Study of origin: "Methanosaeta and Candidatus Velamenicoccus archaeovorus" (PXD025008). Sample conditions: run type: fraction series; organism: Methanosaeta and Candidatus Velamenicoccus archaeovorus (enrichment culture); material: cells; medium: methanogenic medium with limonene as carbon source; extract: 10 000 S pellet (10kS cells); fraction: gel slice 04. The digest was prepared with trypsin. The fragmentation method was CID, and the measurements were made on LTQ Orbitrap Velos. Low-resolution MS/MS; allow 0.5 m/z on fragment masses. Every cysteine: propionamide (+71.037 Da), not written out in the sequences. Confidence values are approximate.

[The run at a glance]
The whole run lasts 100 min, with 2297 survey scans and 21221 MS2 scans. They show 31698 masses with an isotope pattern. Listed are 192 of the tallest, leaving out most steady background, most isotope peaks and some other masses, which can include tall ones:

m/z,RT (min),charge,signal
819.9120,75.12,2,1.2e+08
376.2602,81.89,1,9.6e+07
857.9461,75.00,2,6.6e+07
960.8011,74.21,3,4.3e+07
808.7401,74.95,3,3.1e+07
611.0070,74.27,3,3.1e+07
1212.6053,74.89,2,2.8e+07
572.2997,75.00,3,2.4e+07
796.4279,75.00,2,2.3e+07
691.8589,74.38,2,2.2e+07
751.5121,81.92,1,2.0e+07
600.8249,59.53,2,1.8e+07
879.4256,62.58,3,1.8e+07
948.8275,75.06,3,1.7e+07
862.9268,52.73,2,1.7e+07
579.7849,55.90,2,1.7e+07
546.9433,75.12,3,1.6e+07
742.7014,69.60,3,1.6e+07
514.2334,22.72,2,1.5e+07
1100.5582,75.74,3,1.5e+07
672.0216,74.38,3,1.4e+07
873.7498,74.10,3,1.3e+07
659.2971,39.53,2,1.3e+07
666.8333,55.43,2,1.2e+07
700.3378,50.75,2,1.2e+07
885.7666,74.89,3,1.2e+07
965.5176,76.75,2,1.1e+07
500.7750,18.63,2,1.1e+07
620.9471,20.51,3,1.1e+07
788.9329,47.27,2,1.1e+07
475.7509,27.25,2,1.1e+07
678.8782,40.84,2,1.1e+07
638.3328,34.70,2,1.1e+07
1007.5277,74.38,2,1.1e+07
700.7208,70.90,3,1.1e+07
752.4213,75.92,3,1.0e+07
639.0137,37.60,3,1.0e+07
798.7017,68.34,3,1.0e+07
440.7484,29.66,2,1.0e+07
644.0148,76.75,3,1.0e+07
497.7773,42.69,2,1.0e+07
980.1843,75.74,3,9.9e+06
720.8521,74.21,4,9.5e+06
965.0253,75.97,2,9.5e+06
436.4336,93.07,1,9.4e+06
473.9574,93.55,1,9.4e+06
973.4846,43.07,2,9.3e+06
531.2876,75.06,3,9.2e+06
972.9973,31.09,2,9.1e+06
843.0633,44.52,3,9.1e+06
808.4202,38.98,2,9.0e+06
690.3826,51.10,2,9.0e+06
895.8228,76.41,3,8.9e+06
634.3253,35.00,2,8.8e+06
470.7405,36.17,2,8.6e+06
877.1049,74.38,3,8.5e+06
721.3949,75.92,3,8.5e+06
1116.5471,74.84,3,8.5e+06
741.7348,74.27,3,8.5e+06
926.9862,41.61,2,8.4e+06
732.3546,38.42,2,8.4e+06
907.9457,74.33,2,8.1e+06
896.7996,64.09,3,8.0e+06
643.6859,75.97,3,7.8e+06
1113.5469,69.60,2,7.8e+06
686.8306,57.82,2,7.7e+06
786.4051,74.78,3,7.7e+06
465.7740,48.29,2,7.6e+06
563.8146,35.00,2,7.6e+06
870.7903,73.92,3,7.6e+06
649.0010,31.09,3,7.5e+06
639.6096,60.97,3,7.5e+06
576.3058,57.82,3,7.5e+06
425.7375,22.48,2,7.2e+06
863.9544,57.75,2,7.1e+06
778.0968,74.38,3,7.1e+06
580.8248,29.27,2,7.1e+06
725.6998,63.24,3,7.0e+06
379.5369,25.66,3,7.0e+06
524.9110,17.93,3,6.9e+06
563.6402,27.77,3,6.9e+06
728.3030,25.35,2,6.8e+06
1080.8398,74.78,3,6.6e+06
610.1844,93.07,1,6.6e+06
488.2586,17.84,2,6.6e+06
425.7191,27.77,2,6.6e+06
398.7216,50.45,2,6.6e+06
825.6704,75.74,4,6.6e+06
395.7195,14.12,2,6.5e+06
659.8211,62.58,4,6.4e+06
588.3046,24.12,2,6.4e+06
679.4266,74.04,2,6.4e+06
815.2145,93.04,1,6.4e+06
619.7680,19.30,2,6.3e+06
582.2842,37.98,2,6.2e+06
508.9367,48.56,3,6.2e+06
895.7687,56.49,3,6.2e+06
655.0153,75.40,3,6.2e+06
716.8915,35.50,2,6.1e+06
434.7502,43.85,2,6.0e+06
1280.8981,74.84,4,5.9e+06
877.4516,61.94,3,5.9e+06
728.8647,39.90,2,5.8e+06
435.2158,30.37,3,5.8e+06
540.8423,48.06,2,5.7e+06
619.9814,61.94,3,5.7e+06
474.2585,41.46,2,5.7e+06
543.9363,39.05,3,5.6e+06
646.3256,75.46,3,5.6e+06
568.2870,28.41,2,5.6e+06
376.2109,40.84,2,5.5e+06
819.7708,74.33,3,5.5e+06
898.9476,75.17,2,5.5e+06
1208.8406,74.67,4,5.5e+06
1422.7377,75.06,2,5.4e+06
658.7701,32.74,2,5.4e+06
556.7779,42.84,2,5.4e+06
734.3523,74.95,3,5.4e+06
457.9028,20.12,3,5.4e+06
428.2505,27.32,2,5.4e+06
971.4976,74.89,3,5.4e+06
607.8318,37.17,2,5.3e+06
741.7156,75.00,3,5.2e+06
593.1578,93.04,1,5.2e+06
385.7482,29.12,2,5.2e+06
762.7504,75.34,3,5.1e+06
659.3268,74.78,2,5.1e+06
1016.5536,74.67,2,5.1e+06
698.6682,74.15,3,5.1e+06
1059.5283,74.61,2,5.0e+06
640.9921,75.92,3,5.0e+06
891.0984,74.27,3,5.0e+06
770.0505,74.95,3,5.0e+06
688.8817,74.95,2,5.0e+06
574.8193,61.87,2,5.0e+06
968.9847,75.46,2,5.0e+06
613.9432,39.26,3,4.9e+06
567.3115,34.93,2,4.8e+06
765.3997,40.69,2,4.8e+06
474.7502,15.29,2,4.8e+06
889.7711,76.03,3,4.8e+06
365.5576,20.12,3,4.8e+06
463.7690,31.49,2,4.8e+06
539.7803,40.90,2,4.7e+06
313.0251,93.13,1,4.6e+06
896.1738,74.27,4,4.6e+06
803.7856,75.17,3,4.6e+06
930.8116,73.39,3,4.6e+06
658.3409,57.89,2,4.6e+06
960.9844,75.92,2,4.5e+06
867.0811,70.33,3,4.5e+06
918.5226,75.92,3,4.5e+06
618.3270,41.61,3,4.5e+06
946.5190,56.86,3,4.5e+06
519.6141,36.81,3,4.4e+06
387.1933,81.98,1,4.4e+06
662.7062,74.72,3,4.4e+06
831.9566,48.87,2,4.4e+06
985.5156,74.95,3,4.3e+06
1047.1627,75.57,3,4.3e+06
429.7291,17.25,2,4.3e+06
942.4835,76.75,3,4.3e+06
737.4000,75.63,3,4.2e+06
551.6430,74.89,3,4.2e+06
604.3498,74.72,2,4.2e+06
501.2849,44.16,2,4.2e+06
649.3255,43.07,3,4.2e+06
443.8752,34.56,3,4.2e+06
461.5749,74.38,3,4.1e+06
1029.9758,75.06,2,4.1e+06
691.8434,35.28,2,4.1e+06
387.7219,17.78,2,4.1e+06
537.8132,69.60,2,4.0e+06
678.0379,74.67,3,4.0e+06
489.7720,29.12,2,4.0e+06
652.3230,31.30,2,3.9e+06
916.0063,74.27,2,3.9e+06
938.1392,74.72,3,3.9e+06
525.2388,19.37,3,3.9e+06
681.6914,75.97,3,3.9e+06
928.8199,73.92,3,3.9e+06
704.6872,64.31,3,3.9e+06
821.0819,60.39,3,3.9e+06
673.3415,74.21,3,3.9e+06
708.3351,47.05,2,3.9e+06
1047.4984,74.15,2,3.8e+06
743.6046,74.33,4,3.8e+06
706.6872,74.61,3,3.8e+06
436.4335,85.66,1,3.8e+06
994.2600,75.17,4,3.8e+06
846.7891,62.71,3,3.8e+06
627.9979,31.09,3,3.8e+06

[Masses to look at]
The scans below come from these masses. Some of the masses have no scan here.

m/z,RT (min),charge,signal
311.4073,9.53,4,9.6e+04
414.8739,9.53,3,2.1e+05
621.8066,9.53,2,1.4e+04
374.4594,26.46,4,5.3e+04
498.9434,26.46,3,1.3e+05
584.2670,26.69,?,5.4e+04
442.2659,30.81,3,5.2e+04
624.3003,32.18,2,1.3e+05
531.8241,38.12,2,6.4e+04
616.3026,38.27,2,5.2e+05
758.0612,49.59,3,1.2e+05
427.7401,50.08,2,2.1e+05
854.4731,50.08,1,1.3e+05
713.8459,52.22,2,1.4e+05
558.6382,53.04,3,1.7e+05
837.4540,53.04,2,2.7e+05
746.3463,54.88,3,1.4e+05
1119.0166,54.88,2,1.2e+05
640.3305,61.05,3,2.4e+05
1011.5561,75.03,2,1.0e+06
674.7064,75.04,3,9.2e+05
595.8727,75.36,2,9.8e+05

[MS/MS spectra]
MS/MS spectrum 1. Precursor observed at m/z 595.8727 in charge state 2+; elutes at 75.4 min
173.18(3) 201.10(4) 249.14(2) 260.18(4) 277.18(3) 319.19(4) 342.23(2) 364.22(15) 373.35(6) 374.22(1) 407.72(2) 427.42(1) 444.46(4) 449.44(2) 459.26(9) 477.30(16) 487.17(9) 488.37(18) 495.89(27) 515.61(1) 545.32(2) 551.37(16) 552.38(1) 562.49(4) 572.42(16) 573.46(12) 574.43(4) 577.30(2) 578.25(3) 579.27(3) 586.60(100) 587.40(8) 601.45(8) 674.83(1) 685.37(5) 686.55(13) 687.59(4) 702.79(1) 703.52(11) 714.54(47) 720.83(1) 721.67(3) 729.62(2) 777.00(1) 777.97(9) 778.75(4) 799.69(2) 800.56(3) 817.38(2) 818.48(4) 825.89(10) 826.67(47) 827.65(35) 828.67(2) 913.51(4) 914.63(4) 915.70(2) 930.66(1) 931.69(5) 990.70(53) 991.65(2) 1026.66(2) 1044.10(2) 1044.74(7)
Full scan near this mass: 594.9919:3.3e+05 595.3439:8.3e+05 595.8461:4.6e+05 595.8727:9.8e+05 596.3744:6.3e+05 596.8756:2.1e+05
Peptide: SLYLLIDILK, very strong
Fragment annotation:
  586.60 parent-H2O^2+
  990.70 y8
  714.54 y6
  827.65 y7
  495.89 y8^2+
  488.37 y4
  477.30 b4
  572.42 b5-H2O
  364.22 b3
  703.52 b6
  459.26 b4-H2O
  601.45 y5
  1044.74 b9
  373.35 y3
  931.69 b8
  201.10 b2
  914.63 b8-NH3
  913.51 b8-H2O
  818.48 b7
  260.18 y2
  562.49 a5
  173.18 a2
  800.56 b7-H2O
  915.70 b8-NH3 isotope
  449.44 a4
  991.65 y8 isotope
  1026.66 b9-H2O
  828.67 y7 isotope
  374.22 y3 isotope

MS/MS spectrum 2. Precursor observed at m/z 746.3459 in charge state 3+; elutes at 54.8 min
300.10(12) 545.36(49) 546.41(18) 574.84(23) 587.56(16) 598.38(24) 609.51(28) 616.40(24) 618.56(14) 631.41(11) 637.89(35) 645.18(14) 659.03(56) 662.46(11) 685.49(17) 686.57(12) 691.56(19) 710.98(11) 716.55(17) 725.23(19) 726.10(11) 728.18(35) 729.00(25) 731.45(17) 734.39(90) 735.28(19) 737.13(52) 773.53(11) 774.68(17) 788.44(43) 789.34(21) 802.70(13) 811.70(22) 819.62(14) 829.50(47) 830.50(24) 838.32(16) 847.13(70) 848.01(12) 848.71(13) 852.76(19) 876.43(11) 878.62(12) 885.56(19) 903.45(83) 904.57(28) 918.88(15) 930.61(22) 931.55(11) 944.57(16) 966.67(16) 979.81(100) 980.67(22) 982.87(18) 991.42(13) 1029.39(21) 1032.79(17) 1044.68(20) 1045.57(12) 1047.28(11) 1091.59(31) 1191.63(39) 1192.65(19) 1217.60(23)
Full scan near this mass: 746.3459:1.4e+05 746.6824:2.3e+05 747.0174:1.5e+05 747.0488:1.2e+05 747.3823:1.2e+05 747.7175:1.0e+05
Peptide: YPLVDGQGNFGSVDGDAPAAMR, strong
Fragment annotation:
  903.45 y9
  847.13 b17^2+
  659.03 b13-H2O^2+
  545.36 y5
  788.44 y8
  1091.59 b10
  609.51 b12-H2O^2+
  904.57 y9 isotope
  598.38 y6-H2O
  616.40 y6
  1217.60 b12-H2O
  574.84 b11^2+
  811.70 b16^2+
  789.34 y8 isotope
  546.41 y5 isotope
  731.45 y7
  716.55 b14-H2O^2+
  944.57 b9
  966.67 b20^2+
  618.56 b12^2+
  773.53 b7

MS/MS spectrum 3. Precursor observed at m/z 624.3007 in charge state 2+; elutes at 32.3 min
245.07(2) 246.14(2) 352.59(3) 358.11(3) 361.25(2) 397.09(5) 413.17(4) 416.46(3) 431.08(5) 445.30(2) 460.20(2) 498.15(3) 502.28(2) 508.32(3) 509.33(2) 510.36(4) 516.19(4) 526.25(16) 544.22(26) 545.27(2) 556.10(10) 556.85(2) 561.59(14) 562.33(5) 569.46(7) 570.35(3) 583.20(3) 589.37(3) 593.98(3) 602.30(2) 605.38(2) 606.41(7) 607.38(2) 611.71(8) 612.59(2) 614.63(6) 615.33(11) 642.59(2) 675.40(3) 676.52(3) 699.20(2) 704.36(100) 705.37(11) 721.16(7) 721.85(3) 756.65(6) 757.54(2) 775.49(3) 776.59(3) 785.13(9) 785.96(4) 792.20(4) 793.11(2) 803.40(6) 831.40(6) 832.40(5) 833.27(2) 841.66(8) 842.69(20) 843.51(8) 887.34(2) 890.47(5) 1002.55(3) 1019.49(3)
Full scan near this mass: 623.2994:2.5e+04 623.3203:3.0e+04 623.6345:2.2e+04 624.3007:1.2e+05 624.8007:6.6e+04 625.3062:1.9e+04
Peptide: IDESVPM[+15.9949]VDAR, very strong
Fragment annotation:
  704.36 y6
  544.22 b5
  526.25 b5-H2O
  615.33 parent-H2O^2+
  705.37 y6 isotope
  803.40 y7
  890.47 y8
  589.37 y5-H2O
  358.11 b3
  1019.49 y9
  545.27 b5 isotope
  445.30 b4
  460.20 y4
  361.25 y3
  887.34 b8

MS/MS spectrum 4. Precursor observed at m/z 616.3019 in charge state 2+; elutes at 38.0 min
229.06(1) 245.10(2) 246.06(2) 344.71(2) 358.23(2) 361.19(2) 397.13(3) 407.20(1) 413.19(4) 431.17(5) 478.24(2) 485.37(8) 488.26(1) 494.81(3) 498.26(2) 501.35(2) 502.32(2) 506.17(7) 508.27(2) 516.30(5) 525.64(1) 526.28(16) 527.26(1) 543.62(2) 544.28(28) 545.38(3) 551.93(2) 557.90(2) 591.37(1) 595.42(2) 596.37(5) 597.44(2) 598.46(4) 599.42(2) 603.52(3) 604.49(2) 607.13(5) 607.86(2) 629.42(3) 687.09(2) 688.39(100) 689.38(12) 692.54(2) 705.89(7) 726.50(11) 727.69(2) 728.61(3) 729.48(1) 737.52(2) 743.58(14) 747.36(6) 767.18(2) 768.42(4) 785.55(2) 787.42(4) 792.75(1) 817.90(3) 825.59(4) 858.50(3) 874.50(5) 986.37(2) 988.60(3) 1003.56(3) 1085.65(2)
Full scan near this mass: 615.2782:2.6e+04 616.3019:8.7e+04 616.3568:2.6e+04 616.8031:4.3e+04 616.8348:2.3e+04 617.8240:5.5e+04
Against scan 3, the neutral mass is about 16.00 Da lighter. Recurring here: scan 3's b3 and b5. Moved by the same mass: scan 3's y6 to 688.39, y7 to 787.42, y8 to 874.50, y9 to 1003.56.
Peptide: IDESVPMVDAR, very strong
Fragment annotation:
  688.39 y6
  544.28 b5
  526.28 b5-H2O
  689.38 y6 isotope
  516.30 a5
  874.50 y8
  787.42 y7
  1003.56 y9
  545.38 b5 isotope
  358.23 b3
  527.26 b5-H2O isotope

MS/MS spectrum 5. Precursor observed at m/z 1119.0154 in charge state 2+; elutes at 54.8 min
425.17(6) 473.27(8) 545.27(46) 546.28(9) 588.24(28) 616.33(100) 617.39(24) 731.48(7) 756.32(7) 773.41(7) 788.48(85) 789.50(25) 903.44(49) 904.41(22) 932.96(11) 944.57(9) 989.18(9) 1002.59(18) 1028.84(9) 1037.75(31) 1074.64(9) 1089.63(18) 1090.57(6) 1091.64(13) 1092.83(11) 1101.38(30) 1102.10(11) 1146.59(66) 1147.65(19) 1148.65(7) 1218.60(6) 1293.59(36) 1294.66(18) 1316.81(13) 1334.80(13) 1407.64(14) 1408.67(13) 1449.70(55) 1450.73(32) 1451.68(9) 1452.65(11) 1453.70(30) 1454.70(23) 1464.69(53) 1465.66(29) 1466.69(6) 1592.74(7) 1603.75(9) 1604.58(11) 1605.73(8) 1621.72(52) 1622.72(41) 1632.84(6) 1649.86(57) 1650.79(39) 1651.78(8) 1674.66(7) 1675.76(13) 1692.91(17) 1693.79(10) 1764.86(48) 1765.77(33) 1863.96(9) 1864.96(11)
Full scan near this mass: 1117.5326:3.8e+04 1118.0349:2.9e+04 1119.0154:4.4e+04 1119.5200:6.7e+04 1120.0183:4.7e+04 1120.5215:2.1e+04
The same neutral mass as scan 2, at another charge and at about the same time. The peaks in common include scan 2's b7, b9, b10, y5, y6, y7, y8 and y9.
Peptide: YPLVDGQGNFGSVDGDAPAAMR, very strong
Fragment annotation:
  616.33 y6
  788.48 y8
  1146.59 y12
  1649.86 y17
  1449.70 b14
  1464.69 y15
  1621.72 b16
  903.44 y9
  1764.86 y18
  545.27 y5
  1622.72 b16 isotope
  1650.79 y17 isotope
  1293.59 y13
  1765.77 y18 isotope
  1450.73 b14 isotope
  1037.75 y21^2+
  1465.66 y15 isotope
  588.24 b5
  789.50 y8 isotope
  904.41 y9 isotope
  1147.65 y12 isotope
  1294.66 y13 isotope
  1002.59 y10
  1089.63 y11
  1692.91 b17
  1407.64 y14
  1091.64 b10
  1675.76 b17-NH3
  1408.67 y14 isotope
  1334.80 b13
  1864.96 y19 isotope
  1092.83 b10 isotope
  1693.79 b17 isotope
  1074.64 b10-NH3
  1863.96 y19
  1603.75 b16-H2O
  944.57 b9
  546.28 y5 isotope
  989.18 y20^2+
  473.27 b4
  773.41 b7
  1674.66 b17-H2O
  731.48 y7
  756.32 b7-NH3
  1592.74 y16
  1090.57 y11 isotope
  1632.84 y17-NH3
  1218.60 b12-NH3

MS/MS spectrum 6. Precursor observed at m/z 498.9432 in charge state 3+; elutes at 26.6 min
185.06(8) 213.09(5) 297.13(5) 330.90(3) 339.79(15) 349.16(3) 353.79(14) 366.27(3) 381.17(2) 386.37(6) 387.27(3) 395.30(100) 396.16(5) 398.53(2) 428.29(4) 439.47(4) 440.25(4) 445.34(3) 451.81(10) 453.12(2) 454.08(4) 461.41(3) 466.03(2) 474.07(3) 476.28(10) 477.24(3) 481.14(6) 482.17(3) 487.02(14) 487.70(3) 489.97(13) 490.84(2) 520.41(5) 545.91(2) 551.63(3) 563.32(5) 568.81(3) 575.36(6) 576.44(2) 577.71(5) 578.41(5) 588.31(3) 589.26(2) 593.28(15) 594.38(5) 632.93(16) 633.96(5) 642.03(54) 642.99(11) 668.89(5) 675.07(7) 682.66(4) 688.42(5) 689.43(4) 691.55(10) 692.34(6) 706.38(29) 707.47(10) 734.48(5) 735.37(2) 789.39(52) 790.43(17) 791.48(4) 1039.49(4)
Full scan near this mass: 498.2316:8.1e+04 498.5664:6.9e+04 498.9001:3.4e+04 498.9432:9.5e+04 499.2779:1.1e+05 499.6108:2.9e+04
Peptide: IVKN[+0.9840]HIPETISDK, very strong
Fragment annotation:
  395.30 y7^2+
  642.03 y11^2+
  789.39 y7
  706.38 b6
  790.43 y7 isotope
  632.93 y11-H2O^2+
  593.28 b5
  353.79 b6^2+
  691.55 y12^2+
  707.47 b6 isotope
  451.81 y8^2+
  185.06 a2
  575.36 b5-H2O
  563.32 y5
  594.38 b5 isotope
  213.09 b2
  688.42 b6-H2O
  297.13 b5^2+
  520.41 y9^2+
  1039.49 y9
  349.16 y3
  576.44 b5-H2O isotope

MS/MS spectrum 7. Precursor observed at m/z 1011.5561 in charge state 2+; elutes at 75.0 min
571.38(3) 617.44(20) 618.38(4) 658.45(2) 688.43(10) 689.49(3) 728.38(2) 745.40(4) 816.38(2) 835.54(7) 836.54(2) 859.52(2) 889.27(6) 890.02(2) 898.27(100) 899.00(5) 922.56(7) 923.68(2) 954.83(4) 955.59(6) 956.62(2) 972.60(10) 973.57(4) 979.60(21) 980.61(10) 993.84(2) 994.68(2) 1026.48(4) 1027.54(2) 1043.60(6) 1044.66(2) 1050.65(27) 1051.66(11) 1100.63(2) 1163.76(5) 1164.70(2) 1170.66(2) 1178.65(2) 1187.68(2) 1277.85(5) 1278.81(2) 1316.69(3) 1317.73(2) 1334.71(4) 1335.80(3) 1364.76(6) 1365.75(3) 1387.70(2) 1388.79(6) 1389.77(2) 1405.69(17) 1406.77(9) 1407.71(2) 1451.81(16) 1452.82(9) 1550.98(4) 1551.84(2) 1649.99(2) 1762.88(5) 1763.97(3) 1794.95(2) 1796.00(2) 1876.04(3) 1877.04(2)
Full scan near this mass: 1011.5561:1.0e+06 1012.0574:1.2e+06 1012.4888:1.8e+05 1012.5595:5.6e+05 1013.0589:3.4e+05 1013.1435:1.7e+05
Peptide: NLPFVSSNIAGSFAPFIIK, very strong
Fragment annotation:
  898.27 y17^2+
  1050.65 y10
  979.60 y9
  617.44 y5
  1405.69 b14
  1451.81 y14
  1051.66 y10 isotope
  688.43 y6
  972.60 b9
  980.61 y9 isotope
  1452.82 y14 isotope
  1406.77 b14 isotope
  922.56 y8
  835.54 y7
  1043.60 b10
  1388.79 b14-NH3
  1364.76 y13
  955.59 b9-NH3
  1163.76 y11
  1277.85 y12
  1762.88 b17
  1334.71 b13
  618.38 y5 isotope
  1026.48 b10-NH3
  1550.98 y15
  973.57 b9 isotope
  745.40 b7
  1365.75 y13 isotope
  571.38 b5
  1763.97 b17 isotope
  1335.80 b13 isotope
  1876.04 b18
  689.49 y6 isotope
  1316.69 b13-H2O
  1877.04 b18 isotope
  1551.84 y15 isotope
  1278.81 y12 isotope
  1187.68 b12
  1164.70 y11 isotope
  1387.70 b14-H2O
  1100.63 b11
  836.54 y7 isotope
  1649.99 b16
  728.38 b7-NH3
  1389.77 b14-NH3 isotope
  956.62 b9-NH3 isotope
  1044.66 b10 isotope
  1027.54 b10-NH3 isotope
  1170.66 b12-NH3
  923.68 y8 isotope

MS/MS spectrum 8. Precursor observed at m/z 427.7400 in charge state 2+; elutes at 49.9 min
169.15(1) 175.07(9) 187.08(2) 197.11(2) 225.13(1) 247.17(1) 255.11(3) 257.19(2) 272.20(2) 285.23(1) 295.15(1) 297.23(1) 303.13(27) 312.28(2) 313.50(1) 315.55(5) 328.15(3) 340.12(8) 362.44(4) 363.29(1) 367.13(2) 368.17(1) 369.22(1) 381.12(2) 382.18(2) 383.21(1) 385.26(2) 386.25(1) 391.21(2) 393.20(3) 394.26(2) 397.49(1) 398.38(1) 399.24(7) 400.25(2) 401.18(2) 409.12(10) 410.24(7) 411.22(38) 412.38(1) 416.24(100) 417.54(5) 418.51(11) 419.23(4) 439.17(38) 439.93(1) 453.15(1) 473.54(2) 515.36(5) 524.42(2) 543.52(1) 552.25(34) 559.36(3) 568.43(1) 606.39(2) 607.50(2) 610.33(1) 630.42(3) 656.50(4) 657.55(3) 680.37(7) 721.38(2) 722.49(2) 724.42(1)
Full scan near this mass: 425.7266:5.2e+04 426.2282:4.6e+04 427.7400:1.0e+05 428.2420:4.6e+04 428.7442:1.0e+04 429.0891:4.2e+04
Peptide: [-17.0265]-QLDVLQR, very strong
Fragment annotation:
  416.24 y3
  411.22 a4
  439.17 b4
  552.25 b5
  303.13 y2
  418.51 parent-H2O^2+
  175.07 y1
  340.12 b3
  680.37 b6
  399.24 y3-NH3
  515.36 y4
  630.42 y5
  197.11 a2
  400.25 y3-NH3 isotope

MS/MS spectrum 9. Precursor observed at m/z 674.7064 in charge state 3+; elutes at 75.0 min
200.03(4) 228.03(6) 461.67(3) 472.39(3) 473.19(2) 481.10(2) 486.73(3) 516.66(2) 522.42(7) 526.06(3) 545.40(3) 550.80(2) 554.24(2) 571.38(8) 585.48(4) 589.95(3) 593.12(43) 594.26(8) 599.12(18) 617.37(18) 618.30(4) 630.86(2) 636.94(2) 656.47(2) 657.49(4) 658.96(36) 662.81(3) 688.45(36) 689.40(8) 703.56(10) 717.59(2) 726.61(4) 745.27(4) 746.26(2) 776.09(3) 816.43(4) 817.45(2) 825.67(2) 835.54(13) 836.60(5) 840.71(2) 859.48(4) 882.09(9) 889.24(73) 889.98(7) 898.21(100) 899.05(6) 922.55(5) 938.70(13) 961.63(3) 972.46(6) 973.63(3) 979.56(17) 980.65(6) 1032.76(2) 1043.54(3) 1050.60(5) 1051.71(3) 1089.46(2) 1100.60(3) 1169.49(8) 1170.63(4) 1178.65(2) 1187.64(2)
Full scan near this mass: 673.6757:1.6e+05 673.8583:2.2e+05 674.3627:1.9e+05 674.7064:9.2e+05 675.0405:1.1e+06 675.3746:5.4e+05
Same neutral mass as scan 7, at another charge and at about the same time. Recurring here: that scan's b12, y5, y6, y7, y8, y9, y10 and y17^2+.
Peptide: NLPFVSSNIAGSFAPFIIK, very strong
Fragment annotation:
  898.21 y17^2+
  889.24 y17-H2O^2+
  688.45 y6
  658.96 b13-H2O^2+
  617.37 y5
  979.56 y9
  938.70 b18^2+
  835.54 y7
  703.56 b14^2+
  882.09 b17^2+
  571.38 b5
  689.40 y6 isotope
  522.42 b10^2+
  980.65 y9 isotope
  972.46 b9
  1050.60 y10
  836.60 y7 isotope
  922.55 y8
  618.30 y5 isotope
  859.48 b8
  726.61 y14^2+
  816.43 b16-H2O^2+
  472.39 b4
  486.73 b9^2+
  1100.60 b11
  1043.54 b10
  973.63 b9 isotope
  1051.71 y10 isotope
  776.09 y15^2+
  550.80 b11^2+
  1187.64 b12

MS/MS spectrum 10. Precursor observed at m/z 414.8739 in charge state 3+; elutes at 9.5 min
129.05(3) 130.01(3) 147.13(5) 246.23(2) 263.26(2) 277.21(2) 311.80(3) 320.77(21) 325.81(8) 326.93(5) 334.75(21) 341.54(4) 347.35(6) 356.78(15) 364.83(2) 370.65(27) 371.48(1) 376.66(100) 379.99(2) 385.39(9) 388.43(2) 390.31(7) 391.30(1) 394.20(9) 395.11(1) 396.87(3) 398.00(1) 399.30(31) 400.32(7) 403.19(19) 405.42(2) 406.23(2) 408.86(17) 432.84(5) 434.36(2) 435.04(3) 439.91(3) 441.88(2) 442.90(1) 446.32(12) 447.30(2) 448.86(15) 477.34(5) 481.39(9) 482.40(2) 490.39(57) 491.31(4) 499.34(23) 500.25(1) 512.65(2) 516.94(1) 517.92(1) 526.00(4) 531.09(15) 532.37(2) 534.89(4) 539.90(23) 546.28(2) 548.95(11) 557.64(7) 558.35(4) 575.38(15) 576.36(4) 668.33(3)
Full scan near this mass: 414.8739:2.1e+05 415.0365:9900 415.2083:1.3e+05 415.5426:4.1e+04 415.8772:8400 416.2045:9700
Peptide: DSRGDHEVTVK, very strong
Fragment annotation:
  376.66 y10^3+
  490.39 b9-H2O^2+
  399.30 b7^2+
  499.34 b9^2+
  539.90 b10-H2O^2+
  334.75 b6^2+
  408.86 parent-H2O^3+
  531.09 b5
  575.38 y5
  356.78 y6^2+
  448.86 b8^2+
  446.32 y4
  548.95 b10^2+
  325.81 b6-H2O^2+
  347.35 y3
  147.13 y1
  576.36 y5 isotope
  668.33 b6
  246.23 y2
  447.30 y4 isotope

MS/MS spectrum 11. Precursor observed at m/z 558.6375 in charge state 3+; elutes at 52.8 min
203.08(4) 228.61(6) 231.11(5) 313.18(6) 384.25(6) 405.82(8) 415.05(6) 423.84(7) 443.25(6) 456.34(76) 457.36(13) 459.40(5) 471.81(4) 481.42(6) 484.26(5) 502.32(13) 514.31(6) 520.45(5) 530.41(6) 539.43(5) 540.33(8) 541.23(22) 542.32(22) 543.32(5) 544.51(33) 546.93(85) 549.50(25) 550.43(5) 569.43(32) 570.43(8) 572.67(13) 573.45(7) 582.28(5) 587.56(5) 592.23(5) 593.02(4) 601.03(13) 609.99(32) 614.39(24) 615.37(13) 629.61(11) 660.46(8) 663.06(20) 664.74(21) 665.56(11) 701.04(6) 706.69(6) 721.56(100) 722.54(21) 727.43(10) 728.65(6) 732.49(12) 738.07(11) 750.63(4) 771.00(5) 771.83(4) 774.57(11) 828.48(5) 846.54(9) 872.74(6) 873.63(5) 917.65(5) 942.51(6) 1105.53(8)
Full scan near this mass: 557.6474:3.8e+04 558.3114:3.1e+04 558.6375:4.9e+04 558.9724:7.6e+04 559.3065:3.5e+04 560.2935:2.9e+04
Peptide: QAPYVPTANYIPAIR, strong
Fragment annotation:
  456.34 y4
  544.51 b10-H2O^2+
  609.99 b11^2+
  569.43 y5
  549.50 y10-H2O^2+
  541.23 b5-H2O
  601.03 b11-H2O^2+
  457.36 y4 isotope
  732.49 y6
  738.07 y13^2+
  846.54 y7
  405.82 b8-H2O^2+
  570.43 y5 isotope
  1105.53 b10
  423.84 y7^2+
  443.25 b4-NH3
  942.51 b9
  917.65 y8
  459.40 y8^2+
  828.48 b8
  471.81 b9^2+
  750.63 b14^2+

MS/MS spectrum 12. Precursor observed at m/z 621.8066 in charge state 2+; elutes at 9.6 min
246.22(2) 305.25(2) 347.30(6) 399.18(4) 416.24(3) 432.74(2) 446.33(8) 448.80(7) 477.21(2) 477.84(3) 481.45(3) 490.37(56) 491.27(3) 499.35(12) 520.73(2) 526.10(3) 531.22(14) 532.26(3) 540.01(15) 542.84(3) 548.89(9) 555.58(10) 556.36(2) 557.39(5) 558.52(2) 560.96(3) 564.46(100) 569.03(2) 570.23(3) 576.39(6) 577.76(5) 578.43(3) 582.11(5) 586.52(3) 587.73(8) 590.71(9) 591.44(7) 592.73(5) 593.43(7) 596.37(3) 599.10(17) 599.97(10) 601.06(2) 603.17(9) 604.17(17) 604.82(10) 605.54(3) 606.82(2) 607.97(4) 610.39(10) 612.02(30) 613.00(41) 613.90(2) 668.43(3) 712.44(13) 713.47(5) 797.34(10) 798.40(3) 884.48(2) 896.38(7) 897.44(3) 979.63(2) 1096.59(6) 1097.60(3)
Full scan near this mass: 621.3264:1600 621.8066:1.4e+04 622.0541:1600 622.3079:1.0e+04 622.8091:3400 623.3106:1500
The same neutral mass as scan 10, at another charge and at about the same time. Shared peaks include scan 10's b5, b6, b9^2+, b10^2+, y2, y3 and y4.
Peptide: DSRGDHEVTVK, very strong
Fragment annotation:
  564.46 y10^2+
  490.37 b9-H2O^2+
  613.00 parent-H2O^2+
  531.22 b5
  712.44 y6
  499.35 b9^2+
  797.34 b7
  548.89 b10^2+
  446.33 y4
  896.38 b8
  347.30 y3
  1096.59 b10
  713.47 y6 isotope
  557.39 y5-H2O
  399.18 b4-NH3
  668.43 b6
  1097.60 b10 isotope
  416.24 b4
  532.26 b5 isotope
  798.40 b7 isotope
  897.44 b8 isotope
  884.48 y8
  558.52 y5-H2O isotope
  246.22 y2

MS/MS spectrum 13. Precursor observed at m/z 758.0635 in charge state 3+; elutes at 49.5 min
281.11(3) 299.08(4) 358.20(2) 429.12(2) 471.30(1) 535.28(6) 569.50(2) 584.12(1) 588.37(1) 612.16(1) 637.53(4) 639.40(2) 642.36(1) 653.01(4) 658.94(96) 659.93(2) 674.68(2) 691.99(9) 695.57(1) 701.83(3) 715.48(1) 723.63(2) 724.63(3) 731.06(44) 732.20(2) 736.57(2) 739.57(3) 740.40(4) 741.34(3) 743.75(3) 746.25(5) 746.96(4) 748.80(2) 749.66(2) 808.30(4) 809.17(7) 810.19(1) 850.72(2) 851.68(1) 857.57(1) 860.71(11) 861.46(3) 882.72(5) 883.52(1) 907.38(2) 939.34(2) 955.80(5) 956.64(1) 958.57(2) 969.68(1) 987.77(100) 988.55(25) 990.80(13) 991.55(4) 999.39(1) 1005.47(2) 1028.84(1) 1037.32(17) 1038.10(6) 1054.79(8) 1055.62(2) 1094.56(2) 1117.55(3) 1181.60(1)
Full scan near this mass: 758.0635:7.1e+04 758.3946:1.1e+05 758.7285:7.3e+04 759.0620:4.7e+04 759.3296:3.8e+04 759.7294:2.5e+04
Peptide: QAVPLM[+15.9949]ITERPLVGTDMEQK, very strong
Fragment annotation:
  987.77 y17^2+
  658.94 y17^3+
  1037.32 y18^2+
  990.80 b18-H2O^2+
  860.71 b16-H2O^2+
  691.99 y18^3+
  809.17 y14^2+
  535.28 y4
  882.72 y15^2+
  637.53 y11^2+
  808.30 y7
  299.08 b3
  281.11 b3-H2O
  1117.55 y10
  701.83 y12^2+
  907.38 y8

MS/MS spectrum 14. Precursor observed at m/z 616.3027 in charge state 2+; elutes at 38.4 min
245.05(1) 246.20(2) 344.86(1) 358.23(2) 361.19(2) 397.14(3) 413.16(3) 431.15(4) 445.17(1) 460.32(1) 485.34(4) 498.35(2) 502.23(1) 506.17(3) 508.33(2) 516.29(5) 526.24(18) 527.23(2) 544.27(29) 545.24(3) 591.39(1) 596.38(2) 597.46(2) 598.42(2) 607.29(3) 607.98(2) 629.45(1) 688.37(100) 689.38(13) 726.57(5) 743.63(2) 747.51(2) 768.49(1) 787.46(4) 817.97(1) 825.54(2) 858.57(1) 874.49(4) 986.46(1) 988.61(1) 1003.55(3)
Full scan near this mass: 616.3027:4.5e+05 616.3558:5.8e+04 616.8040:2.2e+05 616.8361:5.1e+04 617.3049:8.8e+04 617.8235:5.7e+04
The same precursor as scan 4 and at about the same time. Recurring here: that scan's b5, y6, y7, y8 and y9.
Peptide: IDESVPMVDAR, very strong
Fragment annotation:
  688.37 y6
  544.27 b5
  526.24 b5-H2O
  689.38 y6 isotope
  516.29 a5
  874.49 y8
  787.46 y7
  545.24 b5 isotope
  1003.55 y9
  607.29 parent-H2O^2+
  361.19 y3
  527.23 b5-H2O isotope
  246.20 y2
  460.32 y4

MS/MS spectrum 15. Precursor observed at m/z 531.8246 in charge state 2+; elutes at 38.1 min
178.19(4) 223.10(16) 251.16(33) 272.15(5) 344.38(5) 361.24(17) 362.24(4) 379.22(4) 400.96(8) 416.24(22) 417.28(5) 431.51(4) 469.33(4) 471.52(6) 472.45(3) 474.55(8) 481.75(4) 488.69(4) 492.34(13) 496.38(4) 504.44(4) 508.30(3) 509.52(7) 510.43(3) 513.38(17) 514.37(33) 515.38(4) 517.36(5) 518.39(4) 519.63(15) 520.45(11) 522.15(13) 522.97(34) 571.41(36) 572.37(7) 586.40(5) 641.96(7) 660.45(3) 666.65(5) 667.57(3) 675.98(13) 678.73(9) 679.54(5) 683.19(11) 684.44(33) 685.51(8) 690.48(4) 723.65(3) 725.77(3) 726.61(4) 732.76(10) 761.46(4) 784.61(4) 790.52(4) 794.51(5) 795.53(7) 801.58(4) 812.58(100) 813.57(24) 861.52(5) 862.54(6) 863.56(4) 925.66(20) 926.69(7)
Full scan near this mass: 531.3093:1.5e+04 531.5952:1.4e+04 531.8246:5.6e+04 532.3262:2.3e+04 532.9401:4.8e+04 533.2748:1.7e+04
Peptide: HLQLPIVSR, very strong
Fragment annotation:
  812.58 y7
  571.41 y5
  522.97 parent-H2O^2+
  251.16 b2
  684.44 y6
  813.57 y7 isotope
  925.66 y8
  361.24 y3 or b3-H2O
  223.10 a2
  492.34 b4
  926.69 y8 isotope
  795.53 y7-NH3
  794.51 y7-H2O
  379.22 b3
  801.58 b7
  784.61 b7-NH3

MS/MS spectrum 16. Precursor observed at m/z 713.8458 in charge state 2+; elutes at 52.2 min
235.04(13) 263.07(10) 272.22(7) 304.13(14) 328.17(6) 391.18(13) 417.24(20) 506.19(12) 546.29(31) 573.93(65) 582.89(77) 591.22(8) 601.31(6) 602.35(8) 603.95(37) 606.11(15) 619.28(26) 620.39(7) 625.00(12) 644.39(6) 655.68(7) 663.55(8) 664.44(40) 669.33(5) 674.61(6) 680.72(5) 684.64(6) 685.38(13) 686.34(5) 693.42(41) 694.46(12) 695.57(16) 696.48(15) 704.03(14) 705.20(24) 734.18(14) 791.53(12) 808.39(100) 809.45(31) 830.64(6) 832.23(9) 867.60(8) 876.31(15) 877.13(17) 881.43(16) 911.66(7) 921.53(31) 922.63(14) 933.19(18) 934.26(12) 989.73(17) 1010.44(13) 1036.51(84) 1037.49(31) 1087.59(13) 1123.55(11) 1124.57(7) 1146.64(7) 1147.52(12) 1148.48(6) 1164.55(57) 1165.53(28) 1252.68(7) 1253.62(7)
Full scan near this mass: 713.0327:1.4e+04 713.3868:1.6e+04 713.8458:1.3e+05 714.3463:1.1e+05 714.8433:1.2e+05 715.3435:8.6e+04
Peptide: VYQDLDFEIER, very strong
Fragment annotation:
  808.39 y6
  1036.51 y8
  582.89 y9^2+
  573.93 y9-H2O^2+
  1164.55 y9
  693.42 y5
  664.44 y10^2+
  809.45 y6 isotope
  546.29 y4
  921.53 y7
  1037.49 y8 isotope
  1165.53 y9 isotope
  619.28 b5
  417.24 y3
  881.43 b7
  304.13 y2
  922.63 y7 isotope
  235.04 a2
  1010.44 b8
  391.18 b3
  506.19 b4
  1147.52 y9-NH3
  694.46 y5 isotope
  1123.55 b9
  263.07 b2
  602.35 b5-NH3
  620.39 b5 isotope
  1124.57 b9 isotope
  1252.68 b10
  1253.62 b10 isotope
  1146.64 y9-H2O
  1148.48 y9-NH3 isotope
  601.31 b5-H2O

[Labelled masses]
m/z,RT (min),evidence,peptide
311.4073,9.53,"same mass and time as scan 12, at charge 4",DSRGDHEVTVK
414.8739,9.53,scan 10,DSRGDHEVTVK
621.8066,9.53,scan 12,DSRGDHEVTVK
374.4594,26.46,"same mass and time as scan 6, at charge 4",IVKN[+0.9840]HIPETISDK
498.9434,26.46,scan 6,IVKN[+0.9840]HIPETISDK
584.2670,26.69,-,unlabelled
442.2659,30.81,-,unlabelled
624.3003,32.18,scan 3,IDESVPM[+15.9949]VDAR
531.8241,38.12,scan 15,HLQLPIVSR
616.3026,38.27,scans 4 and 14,IDESVPMVDAR
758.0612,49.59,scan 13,QAVPLM[+15.9949]ITERPLVGTDMEQK
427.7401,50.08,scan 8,[-17.0265]-QLDVLQR
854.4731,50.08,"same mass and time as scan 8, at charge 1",[-17.0265]-QLDVLQR
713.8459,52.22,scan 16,VYQDLDFEIER
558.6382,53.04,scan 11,QAPYVPTANYIPAIR
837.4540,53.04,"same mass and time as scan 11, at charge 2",QAPYVPTANYIPAIR
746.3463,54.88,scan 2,YPLVDGQGNFGSVDGDAPAAMR
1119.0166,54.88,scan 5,YPLVDGQGNFGSVDGDAPAAMR
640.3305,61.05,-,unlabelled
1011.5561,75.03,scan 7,NLPFVSSNIAGSFAPFIIK
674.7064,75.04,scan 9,NLPFVSSNIAGSFAPFIIK
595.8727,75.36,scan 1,SLYLLIDILK